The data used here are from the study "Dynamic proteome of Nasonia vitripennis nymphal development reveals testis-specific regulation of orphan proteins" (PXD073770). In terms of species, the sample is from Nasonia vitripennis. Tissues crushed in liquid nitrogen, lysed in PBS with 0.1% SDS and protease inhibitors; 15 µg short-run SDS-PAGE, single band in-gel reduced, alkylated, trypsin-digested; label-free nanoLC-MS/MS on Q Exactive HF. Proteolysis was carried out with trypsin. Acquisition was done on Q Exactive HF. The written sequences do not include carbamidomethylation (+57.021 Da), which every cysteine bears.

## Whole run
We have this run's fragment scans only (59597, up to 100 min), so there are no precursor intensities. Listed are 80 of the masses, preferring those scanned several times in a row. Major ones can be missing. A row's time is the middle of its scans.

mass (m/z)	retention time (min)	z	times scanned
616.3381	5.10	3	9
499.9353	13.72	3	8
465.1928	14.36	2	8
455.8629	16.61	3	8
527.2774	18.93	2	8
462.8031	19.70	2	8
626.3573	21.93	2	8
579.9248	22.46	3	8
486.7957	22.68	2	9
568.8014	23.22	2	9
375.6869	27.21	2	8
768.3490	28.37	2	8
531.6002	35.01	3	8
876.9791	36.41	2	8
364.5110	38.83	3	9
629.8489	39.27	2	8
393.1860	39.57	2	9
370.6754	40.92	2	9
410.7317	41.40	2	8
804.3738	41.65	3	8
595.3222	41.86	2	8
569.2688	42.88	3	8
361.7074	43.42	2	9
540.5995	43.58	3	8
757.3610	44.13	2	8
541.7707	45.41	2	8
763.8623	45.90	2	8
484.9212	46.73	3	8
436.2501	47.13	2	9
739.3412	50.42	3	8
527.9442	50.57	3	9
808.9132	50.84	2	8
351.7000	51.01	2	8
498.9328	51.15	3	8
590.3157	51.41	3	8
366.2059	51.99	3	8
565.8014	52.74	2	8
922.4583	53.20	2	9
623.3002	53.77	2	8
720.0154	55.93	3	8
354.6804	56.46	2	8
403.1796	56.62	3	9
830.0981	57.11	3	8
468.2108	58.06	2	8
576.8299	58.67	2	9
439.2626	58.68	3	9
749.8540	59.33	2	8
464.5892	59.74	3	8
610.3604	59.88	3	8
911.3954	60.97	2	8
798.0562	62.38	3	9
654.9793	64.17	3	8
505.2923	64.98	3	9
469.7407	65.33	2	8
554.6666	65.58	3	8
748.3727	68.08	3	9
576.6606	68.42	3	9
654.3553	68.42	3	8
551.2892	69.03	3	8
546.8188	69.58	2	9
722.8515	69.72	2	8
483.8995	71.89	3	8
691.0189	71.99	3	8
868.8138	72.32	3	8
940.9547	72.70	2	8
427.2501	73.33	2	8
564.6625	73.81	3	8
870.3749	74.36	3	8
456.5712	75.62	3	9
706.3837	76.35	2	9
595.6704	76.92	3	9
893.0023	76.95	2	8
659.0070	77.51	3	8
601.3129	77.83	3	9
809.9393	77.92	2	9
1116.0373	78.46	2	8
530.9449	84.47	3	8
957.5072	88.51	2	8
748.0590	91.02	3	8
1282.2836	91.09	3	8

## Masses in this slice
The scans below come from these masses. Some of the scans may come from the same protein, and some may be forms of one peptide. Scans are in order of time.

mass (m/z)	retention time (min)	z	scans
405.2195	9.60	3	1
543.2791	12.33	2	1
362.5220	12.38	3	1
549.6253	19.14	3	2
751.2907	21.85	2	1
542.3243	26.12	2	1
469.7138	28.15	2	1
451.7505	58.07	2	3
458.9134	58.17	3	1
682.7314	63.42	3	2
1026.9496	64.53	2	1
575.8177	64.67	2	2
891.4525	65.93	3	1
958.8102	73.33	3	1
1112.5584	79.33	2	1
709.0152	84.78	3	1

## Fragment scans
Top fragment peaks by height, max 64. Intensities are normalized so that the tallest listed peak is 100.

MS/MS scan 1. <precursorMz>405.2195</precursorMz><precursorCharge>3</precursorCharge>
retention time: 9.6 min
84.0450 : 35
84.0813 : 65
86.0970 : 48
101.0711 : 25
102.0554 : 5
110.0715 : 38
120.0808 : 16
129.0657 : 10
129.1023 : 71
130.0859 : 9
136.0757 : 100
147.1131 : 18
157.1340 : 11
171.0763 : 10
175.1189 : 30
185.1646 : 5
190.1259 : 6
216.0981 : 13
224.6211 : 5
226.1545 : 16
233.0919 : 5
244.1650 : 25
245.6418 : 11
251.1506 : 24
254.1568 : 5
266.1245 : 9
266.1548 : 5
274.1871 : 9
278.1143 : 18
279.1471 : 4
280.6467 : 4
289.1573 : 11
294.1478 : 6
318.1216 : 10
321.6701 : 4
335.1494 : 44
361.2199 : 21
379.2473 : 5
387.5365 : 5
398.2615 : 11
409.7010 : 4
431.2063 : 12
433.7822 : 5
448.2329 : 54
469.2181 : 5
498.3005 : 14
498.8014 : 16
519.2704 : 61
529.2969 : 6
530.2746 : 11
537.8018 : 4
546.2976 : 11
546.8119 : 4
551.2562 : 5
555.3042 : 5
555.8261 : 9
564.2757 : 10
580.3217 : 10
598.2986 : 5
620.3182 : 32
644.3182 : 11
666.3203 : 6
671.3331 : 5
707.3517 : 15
Plausible peptides: {"KIHQSTAICR": "confident, 99%"}
Peak labels:
  84.05 imm(Q-NH3)
  84.08 imm(K-NH3)
  86.10 imm(L/I)
  101.07 imm(Q)
  110.07 imm(H)
  175.12 y1
  190.13 b3++
  224.62 y3++
  245.64 b4-NH3++
  254.16 b4++
  289.16 b5-NH3++
  318.12 y2-NH3
  335.15 y2
  379.25 b3
  431.21 y3-NH3
  448.23 y3
  519.27 y4
  620.32 y5
  707.35 y6

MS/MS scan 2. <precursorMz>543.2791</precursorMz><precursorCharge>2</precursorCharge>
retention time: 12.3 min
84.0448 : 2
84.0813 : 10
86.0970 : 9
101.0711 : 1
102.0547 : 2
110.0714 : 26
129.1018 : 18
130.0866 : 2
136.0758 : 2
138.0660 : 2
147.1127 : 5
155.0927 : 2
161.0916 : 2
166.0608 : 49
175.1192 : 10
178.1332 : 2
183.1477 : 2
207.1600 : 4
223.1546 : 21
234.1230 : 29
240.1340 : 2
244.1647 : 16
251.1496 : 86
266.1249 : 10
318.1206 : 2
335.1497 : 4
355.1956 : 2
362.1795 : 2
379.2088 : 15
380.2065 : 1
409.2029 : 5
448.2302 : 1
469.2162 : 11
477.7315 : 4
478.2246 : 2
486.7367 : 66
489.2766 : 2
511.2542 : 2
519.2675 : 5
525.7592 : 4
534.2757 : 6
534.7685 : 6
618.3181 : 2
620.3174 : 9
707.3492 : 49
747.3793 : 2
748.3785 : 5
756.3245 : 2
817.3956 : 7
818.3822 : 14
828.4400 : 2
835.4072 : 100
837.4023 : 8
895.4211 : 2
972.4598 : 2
Compared with scan 1, the neutral mass is about 128.09 Da lighter. Recurring here: scan 1's y1, y2, y3, y4, y5 and y6. Shifted by that mass: that scan's b3 to 251.15 (b2 here).
Plausible peptides: {"IHQSTAICR": "confident, 99%"}
Peak labels:
  84.04 imm(Q-NH3)
  86.10 imm(L/I)
  101.07 imm(Q)
  110.07 imm(H)
  175.12 y1
  223.15 a2
  251.15 b2
  266.12 int. HQ
  318.12 y2-NH3
  335.15 y2
  362.18 b3-NH3
  379.21 b3
  409.20 y7-H2O++
  448.23 y3
  477.73 y8-H2O++
  478.22 y8-NH3++
  486.74 y8++
  519.27 y4
  534.28 parent-H2O++
  534.77 parent-NH3++
  620.32 y5
  707.35 y6
  817.40 y7-H2O
  818.38 y7-NH3
  835.41 y7
  972.46 y8

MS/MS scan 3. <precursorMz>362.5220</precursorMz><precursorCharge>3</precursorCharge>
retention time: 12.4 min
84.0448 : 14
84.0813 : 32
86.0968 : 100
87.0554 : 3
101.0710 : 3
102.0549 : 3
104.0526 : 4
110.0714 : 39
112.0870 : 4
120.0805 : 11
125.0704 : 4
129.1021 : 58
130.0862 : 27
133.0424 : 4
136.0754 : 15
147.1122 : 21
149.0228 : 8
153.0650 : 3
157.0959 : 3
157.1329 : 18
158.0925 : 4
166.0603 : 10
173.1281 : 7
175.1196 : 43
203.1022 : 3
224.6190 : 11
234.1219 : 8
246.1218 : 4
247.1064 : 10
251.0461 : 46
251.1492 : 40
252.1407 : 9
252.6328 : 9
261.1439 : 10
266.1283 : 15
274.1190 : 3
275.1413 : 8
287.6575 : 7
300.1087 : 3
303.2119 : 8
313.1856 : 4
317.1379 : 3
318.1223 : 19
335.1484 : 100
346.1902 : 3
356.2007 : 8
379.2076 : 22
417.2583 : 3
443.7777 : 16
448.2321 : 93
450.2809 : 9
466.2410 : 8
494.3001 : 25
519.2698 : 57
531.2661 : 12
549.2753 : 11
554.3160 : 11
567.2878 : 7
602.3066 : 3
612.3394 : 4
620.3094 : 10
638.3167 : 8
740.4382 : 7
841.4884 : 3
The same neutral mass as scan 2, at another charge and at about the same time. The peaks in common include that scan's b2, b3, y1, y2, y3, y4 and y5.
Plausible peptides: {"IHQSTAICR": "confident, 99%"}
Peak labels:
  84.04 imm(Q-NH3)
  86.10 imm(L/I)
  101.07 imm(Q)
  110.07 imm(H)
  112.09 imm(R-NH3)
  133.04 imm(C(cam))
  158.09 y1-NH3
  175.12 y1
  224.62 y3++
  251.15 b2
  274.12 int. IC
  275.14 b5-H2O++
  317.14 y2-H2O
  318.12 y2-NH3
  335.15 y2
  379.21 b3
  448.23 y3
  466.24 b4
  519.27 y4
  549.28 b5-H2O
  567.29 b5
  602.31 y5-H2O
  620.31 y5
  638.32 b6

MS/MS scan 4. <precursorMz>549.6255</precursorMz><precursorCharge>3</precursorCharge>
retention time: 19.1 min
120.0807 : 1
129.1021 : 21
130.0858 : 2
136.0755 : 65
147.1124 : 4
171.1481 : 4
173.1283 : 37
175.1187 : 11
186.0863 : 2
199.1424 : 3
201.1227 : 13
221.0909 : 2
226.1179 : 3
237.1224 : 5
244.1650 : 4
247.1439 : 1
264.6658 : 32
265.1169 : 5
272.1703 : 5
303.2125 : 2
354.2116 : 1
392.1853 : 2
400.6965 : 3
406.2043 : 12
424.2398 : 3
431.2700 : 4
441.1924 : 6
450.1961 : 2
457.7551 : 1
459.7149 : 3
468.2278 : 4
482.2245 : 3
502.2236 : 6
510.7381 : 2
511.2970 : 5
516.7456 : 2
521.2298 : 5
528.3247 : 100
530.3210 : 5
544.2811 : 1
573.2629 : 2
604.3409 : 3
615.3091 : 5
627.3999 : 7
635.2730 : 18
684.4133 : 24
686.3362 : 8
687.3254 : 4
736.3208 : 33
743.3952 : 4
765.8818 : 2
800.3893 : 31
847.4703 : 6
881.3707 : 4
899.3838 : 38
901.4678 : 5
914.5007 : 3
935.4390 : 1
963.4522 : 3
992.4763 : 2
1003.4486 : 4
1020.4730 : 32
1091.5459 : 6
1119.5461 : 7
Plausible peptides: {"LTRDEANYGVPQKR": "confident, 99%"}
Peak labels:
  136.08 imm(Y)
  175.12 y1
  186.09 int. AN
  221.09 int. YG
  226.12 int. PQ
  264.67 y4++
  303.21 y2
  354.21 b3-NH3
  392.19 b7-NH3++
  400.70 b7++
  424.24 y7++
  431.27 y3
  482.22 b8++
  502.22 b9-NH3++
  510.74 b9++
  511.30 y4-NH3
  528.32 y4
  615.31 b5
  627.40 y5
  684.41 y6
  686.34 b6
  800.39 b7
  847.47 y7
  963.45 b8
  992.48 a9
  1003.45 b9-NH3
  1020.47 b9
  1091.55 a10
  1119.55 b10
Likely also present: SLYTNDGSSR (2+), giving b2 201.12, y4 406.20, y5 521.23, y6 635.27, y7 736.32, y8 899.38

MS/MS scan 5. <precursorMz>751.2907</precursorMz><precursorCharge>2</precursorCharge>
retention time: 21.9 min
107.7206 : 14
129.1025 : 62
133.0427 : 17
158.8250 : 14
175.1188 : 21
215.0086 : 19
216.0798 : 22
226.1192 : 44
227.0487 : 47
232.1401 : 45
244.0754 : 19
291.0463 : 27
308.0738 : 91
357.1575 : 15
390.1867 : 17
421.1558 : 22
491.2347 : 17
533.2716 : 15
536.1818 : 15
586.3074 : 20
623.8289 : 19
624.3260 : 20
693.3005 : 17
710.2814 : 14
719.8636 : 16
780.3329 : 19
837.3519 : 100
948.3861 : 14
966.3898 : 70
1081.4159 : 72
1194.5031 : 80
Plausible peptides: {"CM[Oxidation]LDEGSCTAEGR": "confident, 99%"}
Peak labels:
  133.04 a1
  175.12 y1
  232.14 y2
  244.08 b2-CH4SO
  308.07 b2
  357.16 b3-CH4SO
  421.16 b3
  533.27 y5
  536.18 b4
  693.30 y6
  780.33 y7
  837.35 y8
  948.39 y9-H2O
  966.39 y9
  1081.42 y10
  1194.50 y11

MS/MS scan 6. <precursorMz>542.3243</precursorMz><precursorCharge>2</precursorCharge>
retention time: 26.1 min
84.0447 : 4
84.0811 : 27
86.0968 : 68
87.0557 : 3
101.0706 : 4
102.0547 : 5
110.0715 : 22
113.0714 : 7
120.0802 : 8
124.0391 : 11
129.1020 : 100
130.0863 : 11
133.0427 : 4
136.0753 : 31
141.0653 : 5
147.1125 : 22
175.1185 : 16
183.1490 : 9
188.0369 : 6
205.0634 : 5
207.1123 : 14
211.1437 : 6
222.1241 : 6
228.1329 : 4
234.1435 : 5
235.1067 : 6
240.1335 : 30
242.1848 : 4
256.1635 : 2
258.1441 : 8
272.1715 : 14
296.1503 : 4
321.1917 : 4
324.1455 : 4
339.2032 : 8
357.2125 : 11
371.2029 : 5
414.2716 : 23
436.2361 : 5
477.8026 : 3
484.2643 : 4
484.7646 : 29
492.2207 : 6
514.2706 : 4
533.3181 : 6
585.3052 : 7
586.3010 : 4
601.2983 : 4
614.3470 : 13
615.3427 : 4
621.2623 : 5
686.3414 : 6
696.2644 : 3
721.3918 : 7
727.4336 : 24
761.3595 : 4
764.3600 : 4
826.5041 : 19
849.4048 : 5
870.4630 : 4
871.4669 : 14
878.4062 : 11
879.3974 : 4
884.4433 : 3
Plausible peptides: {"EKVLAEPGIK": "confident, 99%"}
Peak labels:
  84.04 imm(E-H2O)
  84.08 imm(K-NH3)
  86.10 imm(L/I)
  102.05 a1
  129.10 y1-H2O
  130.09 y1-NH3
  147.11 y1
  240.13 b2-H2O
  242.18 y2-H2O
  258.14 b2
  339.20 b3-H2O
  357.21 b3
  414.27 y4
  477.80 y9++
  533.32 parent-H2O++
  614.35 y6
  727.43 y7
  826.50 y8

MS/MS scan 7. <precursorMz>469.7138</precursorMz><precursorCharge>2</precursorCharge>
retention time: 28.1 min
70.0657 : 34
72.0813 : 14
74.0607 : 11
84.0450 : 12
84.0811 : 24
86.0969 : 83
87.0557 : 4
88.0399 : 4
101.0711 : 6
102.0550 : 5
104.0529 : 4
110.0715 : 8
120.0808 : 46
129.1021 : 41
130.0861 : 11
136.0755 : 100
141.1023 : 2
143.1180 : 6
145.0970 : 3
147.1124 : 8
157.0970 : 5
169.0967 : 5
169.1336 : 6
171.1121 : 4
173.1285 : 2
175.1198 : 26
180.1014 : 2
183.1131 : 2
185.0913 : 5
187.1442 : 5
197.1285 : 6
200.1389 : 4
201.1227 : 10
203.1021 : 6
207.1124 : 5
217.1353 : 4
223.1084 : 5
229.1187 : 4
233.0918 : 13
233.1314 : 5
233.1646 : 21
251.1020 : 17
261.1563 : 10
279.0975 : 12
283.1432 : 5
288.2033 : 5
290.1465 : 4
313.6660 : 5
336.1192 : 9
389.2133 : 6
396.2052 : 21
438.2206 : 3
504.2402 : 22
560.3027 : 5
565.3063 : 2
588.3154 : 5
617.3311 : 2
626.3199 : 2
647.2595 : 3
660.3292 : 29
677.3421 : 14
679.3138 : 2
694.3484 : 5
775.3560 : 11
Plausible peptides: {"YDGVDVDR": "confident, 99%"}
Peak labels:
  72.08 imm(V)
  88.04 imm(D)
  136.08 imm(Y)
  175.12 y1
  251.10 a2
  279.10 b2
  290.15 y2
  336.12 b3
  389.21 y3
  504.24 y4
  660.33 y6
  775.36 y7

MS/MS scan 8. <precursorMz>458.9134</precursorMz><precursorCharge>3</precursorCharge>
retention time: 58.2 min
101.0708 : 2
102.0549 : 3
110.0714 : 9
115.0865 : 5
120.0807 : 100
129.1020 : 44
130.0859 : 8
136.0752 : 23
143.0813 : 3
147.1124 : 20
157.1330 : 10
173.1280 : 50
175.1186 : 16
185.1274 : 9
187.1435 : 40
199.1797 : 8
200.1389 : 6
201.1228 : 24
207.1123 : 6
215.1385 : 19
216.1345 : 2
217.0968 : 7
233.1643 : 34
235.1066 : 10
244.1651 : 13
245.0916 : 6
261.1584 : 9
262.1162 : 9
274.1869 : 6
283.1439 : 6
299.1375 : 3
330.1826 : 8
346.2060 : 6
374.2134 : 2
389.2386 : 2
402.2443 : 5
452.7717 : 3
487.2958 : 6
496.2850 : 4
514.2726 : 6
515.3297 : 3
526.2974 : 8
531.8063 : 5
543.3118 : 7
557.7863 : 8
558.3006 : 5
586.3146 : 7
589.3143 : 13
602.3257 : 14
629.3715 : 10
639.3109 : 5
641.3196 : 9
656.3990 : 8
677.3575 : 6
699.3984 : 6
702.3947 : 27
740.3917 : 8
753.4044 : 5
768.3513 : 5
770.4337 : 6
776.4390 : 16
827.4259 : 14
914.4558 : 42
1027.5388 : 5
Plausible peptides: {"IFSLSSVDHLEK": "confident, 99%"}
Peak labels:
  102.05 imm(E)
  110.07 imm(H)
  120.08 imm(F)
  129.10 y1-H2O
  130.09 y1-NH3
  147.11 y1
  233.16 a2
  261.16 b2
  330.18 b3-H2O
  389.24 y3
  514.27 y9++
  526.30 y4
  557.79 y10++
  641.32 y5
  740.39 y6
  827.43 y7
  914.46 y8
  1027.54 y9

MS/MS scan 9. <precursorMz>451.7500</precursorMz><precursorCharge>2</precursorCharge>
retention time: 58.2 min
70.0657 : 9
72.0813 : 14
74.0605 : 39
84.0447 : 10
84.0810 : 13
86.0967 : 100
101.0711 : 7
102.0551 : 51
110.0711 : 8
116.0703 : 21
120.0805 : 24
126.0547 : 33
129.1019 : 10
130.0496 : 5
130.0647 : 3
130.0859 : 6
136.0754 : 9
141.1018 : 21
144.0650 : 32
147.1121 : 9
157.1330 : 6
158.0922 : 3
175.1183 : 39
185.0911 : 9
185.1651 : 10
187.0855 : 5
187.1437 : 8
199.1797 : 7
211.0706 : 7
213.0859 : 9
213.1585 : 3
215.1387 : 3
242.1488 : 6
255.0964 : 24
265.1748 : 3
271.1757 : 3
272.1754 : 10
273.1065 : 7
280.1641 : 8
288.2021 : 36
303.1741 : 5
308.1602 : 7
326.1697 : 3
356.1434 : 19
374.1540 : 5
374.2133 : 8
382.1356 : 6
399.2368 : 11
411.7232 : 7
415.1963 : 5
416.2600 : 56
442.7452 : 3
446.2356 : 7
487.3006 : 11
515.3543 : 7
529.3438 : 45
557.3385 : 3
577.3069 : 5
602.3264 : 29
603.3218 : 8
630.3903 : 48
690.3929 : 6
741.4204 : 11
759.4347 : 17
Plausible peptides: {"[Acetyl]-TETLQLR": "confident, 99%"}
Peak labels:
  74.06 imm(T)
  84.04 imm(E-H2O)
  86.10 imm(L/I)
  101.07 imm(Q)
  102.06 imm(E)
  116.07 a1
  144.07 b1
  158.09 y1-NH3
  175.12 y1
  187.14 int. TL-CO
  215.14 int. TL
  242.15 int. LQ
  255.10 b2-H2O
  265.17 y4++
  271.18 y2-NH3
  273.11 b2
  288.20 y2
  356.14 b3-H2O
  374.15 b3
  399.24 y3-NH3
  416.26 y3
  442.75 parent-H2O++
  529.34 y4
  630.39 y5
  741.42 y6-H2O
  759.43 y6
Likely also present: LWDLAAGR (2+), giving y3 303.17, y4 374.21, b3 415.20, y5 487.30, y6 602.33

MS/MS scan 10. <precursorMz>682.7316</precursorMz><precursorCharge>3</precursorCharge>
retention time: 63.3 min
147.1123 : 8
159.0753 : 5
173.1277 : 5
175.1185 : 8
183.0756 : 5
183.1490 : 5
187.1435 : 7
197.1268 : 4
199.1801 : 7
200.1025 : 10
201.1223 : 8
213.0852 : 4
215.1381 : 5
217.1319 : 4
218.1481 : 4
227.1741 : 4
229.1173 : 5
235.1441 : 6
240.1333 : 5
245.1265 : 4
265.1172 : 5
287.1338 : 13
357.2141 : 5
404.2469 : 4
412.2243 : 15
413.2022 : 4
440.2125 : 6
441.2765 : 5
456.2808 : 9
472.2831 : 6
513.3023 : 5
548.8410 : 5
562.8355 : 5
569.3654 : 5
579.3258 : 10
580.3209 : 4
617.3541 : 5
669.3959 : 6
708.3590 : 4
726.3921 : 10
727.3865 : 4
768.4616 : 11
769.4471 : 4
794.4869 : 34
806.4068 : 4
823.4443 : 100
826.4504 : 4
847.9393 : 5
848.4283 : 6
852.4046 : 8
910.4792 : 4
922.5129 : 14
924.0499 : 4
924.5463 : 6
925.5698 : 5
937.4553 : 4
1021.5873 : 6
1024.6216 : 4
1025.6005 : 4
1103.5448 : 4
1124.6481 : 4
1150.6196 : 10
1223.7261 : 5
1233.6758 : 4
Plausible peptides: {"AQKLEVVKEVVPFYIQR": "confident, 99%"}
Peak labels:
  175.12 y1
  183.08 b2-NH3
  197.13 int. VP
  200.10 b2
  201.12 int. EV-CO
  217.13 int. PF-CO
  229.12 int. EV
  245.13 int. PF
  357.21 int. VKE
  412.22 y6++
  441.28 b4
  456.28 int. EVVK
  513.30 b9++
  562.84 b10++
  579.33 y4
  669.40 b6
  726.39 y5
  768.46 b7
  806.41 y6-NH3
  823.44 y6
  922.51 y7
  924.05 y15++
  924.55 y15++ iso1
  1021.59 y8
  1025.60 b9
  1124.65 b10
  1150.62 y9
  1223.73 b11

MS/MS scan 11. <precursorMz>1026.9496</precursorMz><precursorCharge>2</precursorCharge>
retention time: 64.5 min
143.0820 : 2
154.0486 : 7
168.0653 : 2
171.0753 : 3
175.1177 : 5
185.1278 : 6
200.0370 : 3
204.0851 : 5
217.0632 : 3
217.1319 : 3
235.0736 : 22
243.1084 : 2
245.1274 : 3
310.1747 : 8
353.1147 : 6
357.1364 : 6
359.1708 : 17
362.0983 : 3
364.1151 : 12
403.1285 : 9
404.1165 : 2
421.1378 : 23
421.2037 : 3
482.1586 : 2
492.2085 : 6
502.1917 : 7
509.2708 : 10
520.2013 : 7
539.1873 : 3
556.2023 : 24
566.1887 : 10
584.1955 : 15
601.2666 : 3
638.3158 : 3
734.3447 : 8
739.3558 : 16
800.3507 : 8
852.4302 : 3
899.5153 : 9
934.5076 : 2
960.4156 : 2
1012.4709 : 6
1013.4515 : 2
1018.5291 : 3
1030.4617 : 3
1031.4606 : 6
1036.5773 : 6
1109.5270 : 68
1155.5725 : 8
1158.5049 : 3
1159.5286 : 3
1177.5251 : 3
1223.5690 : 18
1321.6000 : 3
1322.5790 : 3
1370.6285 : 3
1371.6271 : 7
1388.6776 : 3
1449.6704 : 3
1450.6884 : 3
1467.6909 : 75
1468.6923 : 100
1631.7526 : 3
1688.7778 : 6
Plausible peptides: no peptide assigned
Seems to contain ions of: SM[Oxidation]EGYPFNPCLTEAQYK (2+), giving b2 235.07, y2 310.17, b3 364.12, b4 421.14, y4 509.27, y5 638.32, y8 1012.47, y9 1109.53, y10 1223.57, y12 1467.69

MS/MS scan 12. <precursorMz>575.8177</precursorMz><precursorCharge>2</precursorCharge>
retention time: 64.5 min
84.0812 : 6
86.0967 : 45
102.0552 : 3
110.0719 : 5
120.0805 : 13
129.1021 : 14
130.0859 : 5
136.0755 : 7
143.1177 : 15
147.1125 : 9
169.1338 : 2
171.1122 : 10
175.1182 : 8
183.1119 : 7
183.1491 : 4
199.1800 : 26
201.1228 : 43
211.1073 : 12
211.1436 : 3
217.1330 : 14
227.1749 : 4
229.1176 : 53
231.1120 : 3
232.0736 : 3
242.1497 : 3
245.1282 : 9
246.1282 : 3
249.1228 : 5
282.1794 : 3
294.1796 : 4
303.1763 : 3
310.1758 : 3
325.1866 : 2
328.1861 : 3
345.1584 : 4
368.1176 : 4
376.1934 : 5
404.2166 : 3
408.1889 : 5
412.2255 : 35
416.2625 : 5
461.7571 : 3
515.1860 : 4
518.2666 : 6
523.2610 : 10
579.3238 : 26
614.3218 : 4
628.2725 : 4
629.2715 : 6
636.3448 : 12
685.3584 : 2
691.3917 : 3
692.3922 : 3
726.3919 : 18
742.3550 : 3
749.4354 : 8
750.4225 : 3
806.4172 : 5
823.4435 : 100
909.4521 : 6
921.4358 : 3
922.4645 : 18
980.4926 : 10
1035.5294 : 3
Relative to scan 10, the neutral mass is about 895.55 Da lighter. Recurring here: that scan's y1, y4, y5, y6 and y6++.
Plausible peptides: {"EVVPFYIQR": "confident, 99%"}
Peak labels:
  86.10 imm(L/I)
  102.06 a1
  120.08 imm(F)
  136.08 imm(Y)
  175.12 y1
  201.12 a2
  211.11 b2-H2O
  217.13 int. PF-CO
  229.12 b2
  242.15 int. IQ
  245.13 int. PF
  303.18 y2
  310.18 b3-H2O
  328.19 b3
  408.19 int. PFY
  412.23 y6++
  416.26 y3
  461.76 y7++
  579.32 y4
  726.39 y5
  806.42 y6-NH3
  823.44 y6

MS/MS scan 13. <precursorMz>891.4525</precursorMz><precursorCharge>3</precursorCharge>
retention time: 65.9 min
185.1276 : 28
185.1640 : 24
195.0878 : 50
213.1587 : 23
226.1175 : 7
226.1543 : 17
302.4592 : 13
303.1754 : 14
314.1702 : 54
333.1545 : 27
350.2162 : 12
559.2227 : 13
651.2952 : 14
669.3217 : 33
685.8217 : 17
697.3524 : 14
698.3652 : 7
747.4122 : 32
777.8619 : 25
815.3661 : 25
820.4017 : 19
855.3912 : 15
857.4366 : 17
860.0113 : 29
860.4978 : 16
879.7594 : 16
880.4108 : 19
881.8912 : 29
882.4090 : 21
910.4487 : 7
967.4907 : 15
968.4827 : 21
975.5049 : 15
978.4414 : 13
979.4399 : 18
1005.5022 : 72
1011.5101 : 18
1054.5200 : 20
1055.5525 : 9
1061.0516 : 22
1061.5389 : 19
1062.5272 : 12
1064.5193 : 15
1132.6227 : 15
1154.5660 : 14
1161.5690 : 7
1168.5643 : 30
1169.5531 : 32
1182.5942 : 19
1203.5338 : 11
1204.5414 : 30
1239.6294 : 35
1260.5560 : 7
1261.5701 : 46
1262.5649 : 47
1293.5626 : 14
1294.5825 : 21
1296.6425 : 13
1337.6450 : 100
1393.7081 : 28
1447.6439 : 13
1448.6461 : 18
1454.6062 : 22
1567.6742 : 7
Plausible peptides: {"GHNGWVTQIATNPKYPDMILSSSR": "fairly confident, 90%"}
Peak labels:
  195.09 b2
  651.30 b6
  697.35 y12++
  880.41 b8
  1005.50 y9
  1011.51 y18++
  1061.05 y19++
  1062.53 b19++
  1064.52 b10
  1168.56 y10
  1182.59 y21++
  1239.63 y22++
  1296.64 y11
  1393.71 y12
Likely also present: LAEMPADSGYPAYLGAR (2+), giving b2 185.13, y3 303.18, b3 314.17, y7 747.41, y9 967.49, y11 1169.55, b12 1203.53, y13 1337.65

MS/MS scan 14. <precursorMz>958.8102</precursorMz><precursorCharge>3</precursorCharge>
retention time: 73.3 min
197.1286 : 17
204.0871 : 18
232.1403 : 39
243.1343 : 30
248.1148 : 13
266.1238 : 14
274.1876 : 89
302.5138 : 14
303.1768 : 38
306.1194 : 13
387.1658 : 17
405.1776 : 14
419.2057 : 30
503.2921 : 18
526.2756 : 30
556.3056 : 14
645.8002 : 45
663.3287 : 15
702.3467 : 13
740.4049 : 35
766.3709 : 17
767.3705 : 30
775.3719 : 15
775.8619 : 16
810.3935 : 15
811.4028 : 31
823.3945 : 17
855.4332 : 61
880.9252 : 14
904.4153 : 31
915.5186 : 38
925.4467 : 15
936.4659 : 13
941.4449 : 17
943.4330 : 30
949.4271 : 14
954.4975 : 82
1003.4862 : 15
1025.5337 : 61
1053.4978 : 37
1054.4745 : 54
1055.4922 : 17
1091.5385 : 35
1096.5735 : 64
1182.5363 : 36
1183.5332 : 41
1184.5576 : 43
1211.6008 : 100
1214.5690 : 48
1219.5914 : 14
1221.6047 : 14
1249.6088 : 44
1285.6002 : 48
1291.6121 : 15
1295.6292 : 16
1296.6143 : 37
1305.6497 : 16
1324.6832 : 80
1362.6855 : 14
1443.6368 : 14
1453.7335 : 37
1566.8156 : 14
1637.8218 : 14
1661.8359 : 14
Plausible peptides: {"QHGLAGKNDWEALEIDAAVDTIHDVR selected as M+1": "fairly confident, 90%", "QHGLAGKN[Deamidated]DWEALEIDAAVDTIHDVR": "doubtful, 5%"}
Deamidation and a 13C precursor both add about 1 Da.
Peak labels, assuming the first:
  243.13 int. LE
  248.11 b2-H2O
  266.12 b2
  274.19 y2
  306.12 b3-NH3
  387.17 int. WEA
  419.21 b4-NH3
  526.28 y4
  645.80 b12-NH3++
  702.35 b13-NH3++
  740.40 y6
  766.37 b14-H2O++
  775.37 b14++
  823.39 b15-NH3++
  855.43 y7
  880.93 b16-NH3++
  904.42 b9-NH3
  954.50 y8
  1025.53 y9
  1091.54 y19++
  1096.57 y10
  1211.60 y11
  1219.59 y22++
  1291.61 b24-H2O++
  1295.63 y24-H2O++
  1324.68 y12
  1453.73 y13
  1566.82 y14
  1637.82 y15

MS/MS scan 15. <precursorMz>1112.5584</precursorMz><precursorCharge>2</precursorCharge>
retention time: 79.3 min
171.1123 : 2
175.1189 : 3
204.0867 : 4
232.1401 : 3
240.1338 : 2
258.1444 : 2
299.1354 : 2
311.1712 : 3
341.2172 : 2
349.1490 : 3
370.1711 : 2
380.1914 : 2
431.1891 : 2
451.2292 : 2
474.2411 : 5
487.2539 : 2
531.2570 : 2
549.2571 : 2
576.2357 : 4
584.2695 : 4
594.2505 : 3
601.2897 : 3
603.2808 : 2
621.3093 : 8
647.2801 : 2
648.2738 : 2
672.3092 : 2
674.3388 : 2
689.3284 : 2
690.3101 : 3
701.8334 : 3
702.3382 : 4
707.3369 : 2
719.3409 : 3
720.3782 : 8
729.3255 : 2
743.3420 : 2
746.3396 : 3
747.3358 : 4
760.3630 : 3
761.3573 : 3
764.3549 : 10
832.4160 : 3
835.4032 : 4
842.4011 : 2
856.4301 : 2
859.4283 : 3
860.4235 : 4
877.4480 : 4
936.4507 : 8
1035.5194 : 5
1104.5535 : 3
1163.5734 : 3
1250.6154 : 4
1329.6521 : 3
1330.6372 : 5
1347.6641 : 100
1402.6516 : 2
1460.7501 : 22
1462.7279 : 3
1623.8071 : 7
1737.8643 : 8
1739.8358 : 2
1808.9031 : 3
Plausible peptides: {"AVSASANYLPSQVTDVFNQGR": "confident, 99%"}
Peak labels:
  171.11 b2
  175.12 y1
  232.14 y2
  240.13 b3-H2O
  258.14 b3
  311.17 b4-H2O
  349.15 int. ANY
  474.24 y4
  487.25 b6
  584.27 b7-NH3
  601.29 b7
  621.31 y5
  674.34 y12++
  720.38 y6
  746.34 b8-H2O
  747.34 b8-NH3
  764.35 b8
  835.40 y7
  859.43 b9-H2O
  860.42 b9-NH3
  877.45 b9
  936.45 y8
  1035.52 y9
  1163.57 y10
  1250.62 y11
  1329.65 y12-H2O
  1330.64 y12-NH3
  1347.66 y12
  1460.75 y13
  1623.81 y14
  1737.86 y15
  1808.90 y16

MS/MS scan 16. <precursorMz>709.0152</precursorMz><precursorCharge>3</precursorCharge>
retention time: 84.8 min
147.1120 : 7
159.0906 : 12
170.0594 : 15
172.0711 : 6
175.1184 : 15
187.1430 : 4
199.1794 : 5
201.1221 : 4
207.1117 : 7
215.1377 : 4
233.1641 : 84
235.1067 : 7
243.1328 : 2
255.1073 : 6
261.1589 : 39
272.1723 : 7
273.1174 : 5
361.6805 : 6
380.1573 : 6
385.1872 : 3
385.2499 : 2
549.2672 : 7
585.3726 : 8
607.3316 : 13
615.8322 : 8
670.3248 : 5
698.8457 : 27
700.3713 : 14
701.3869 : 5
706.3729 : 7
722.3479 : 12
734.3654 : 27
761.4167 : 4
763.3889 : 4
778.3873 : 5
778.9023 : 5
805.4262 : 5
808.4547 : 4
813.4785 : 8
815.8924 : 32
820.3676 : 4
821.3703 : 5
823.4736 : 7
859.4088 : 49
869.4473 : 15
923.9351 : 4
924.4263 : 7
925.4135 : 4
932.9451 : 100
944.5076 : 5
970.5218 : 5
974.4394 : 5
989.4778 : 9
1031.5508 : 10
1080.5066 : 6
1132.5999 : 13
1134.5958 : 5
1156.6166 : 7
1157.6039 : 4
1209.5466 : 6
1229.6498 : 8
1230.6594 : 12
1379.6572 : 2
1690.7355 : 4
Plausible peptides: {"FLFSYAGIEFIDDRFER": "confident, 99%"}
Peak labels:
  175.12 y1
  207.11 int. FS-CO
  215.14 int. IE-CO
  233.16 a2
  235.11 int. FS
  243.13 int. IE
  261.16 b2
  361.68 y5++
  549.27 y8++
  607.33 y4
  670.32 y10++
  698.85 y11++
  722.35 y5
  734.37 y12++
  815.89 y13++
  820.37 y6-NH3
  859.41 y14++
  923.94 y15-H2O++
  924.43 y15-NH3++
  932.95 y15++
  989.48 y16++
  1080.51 y8-NH3
  1209.55 y9-NH3
  1379.66 y11-NH3
Likely also present: WPTSMLDSILPR (2+), giving y2 272.17, b3 385.19, y5 585.37, y7 813.48, y9 1031.55, y10 1132.60, y11 1229.65

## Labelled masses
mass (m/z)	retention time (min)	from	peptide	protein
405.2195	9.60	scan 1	KIHQSTAICR	glutathione transferase (A0A7M6US12)
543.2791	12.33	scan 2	IHQSTAICR	glutathione transferase (A0A7M6US12)
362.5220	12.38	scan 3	IHQSTAICR	glutathione transferase (A0A7M6US12)
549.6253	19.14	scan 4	LTRDEANYGVPQKR	Small ribosomal subunit protein RACK1 (A0A7M7QRJ8)
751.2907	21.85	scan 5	CM[Oxidation]LDEGSCTAEGR	Uncharacterized protein (A0A7M7H6D6)
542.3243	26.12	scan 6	EKVLAEPGIK	glutathione transferase (A0A7M6US12)
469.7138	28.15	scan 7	YDGVDVDR	Uncharacterized protein (A0A7M7H6D6)
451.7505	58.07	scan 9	[Acetyl]-TETLQLR	Small ribosomal subunit protein RACK1 (A0A7M7QRJ8)
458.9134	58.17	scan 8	IFSLSSVDHLEK	WD repeat domain phosphoinositide-interacting protein 2 (A0A7M7PXE8)
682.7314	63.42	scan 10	AQKLEVVKEVVPFYIQR	glutathione transferase (A0A7M6US12)
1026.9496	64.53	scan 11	no label	-
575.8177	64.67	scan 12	EVVPFYIQR	glutathione transferase (A0A7M6US12)
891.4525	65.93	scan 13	GHNGWVTQIATNPKYPDMILSSSR	Small ribosomal subunit protein RACK1 (A0A7M7QRJ8)
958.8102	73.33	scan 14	QHGLAGKNDWEALEIDAAVDTIHDVR selected as M+1	glutathione transferase (A0A7M6US12)
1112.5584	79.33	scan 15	AVSASANYLPSQVTDVFNQGR	WD repeat domain phosphoinositide-interacting protein 2 (A0A7M7PXE8)
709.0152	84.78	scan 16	FLFSYAGIEFIDDRFER	glutathione transferase (A0A7M6US12)

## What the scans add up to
- Scans 1, 2, 3, 6, 10, 12, 14 and 16: 7 peptides of glutathione transferase (100115049, A0A7M6US12). These scans cover residues 20-36, 60-69, 74-99, 115-131 and 182-191 of its 202 residues.
- Scans 4, 9 and 13: 3 peptides of Small ribosomal subunit protein RACK1 (100117752, A0A7M7QRJ8). These scans cover residues 2-8, 13-36 and 45-58 of its 317 residues.
- Scans 5 and 7: 2 peptides of Uncharacterized protein (103316482, A0A7M7H6D6). These scans cover residues 26-33 and 47-59 of its 123 residues.
- Scans 8 and 15: 2 peptides of WD repeat domain phosphoinositide-interacting protein 2 (A0A7M7PXE8). These scans cover residues 57-68 and 309-329 of its 479 residues.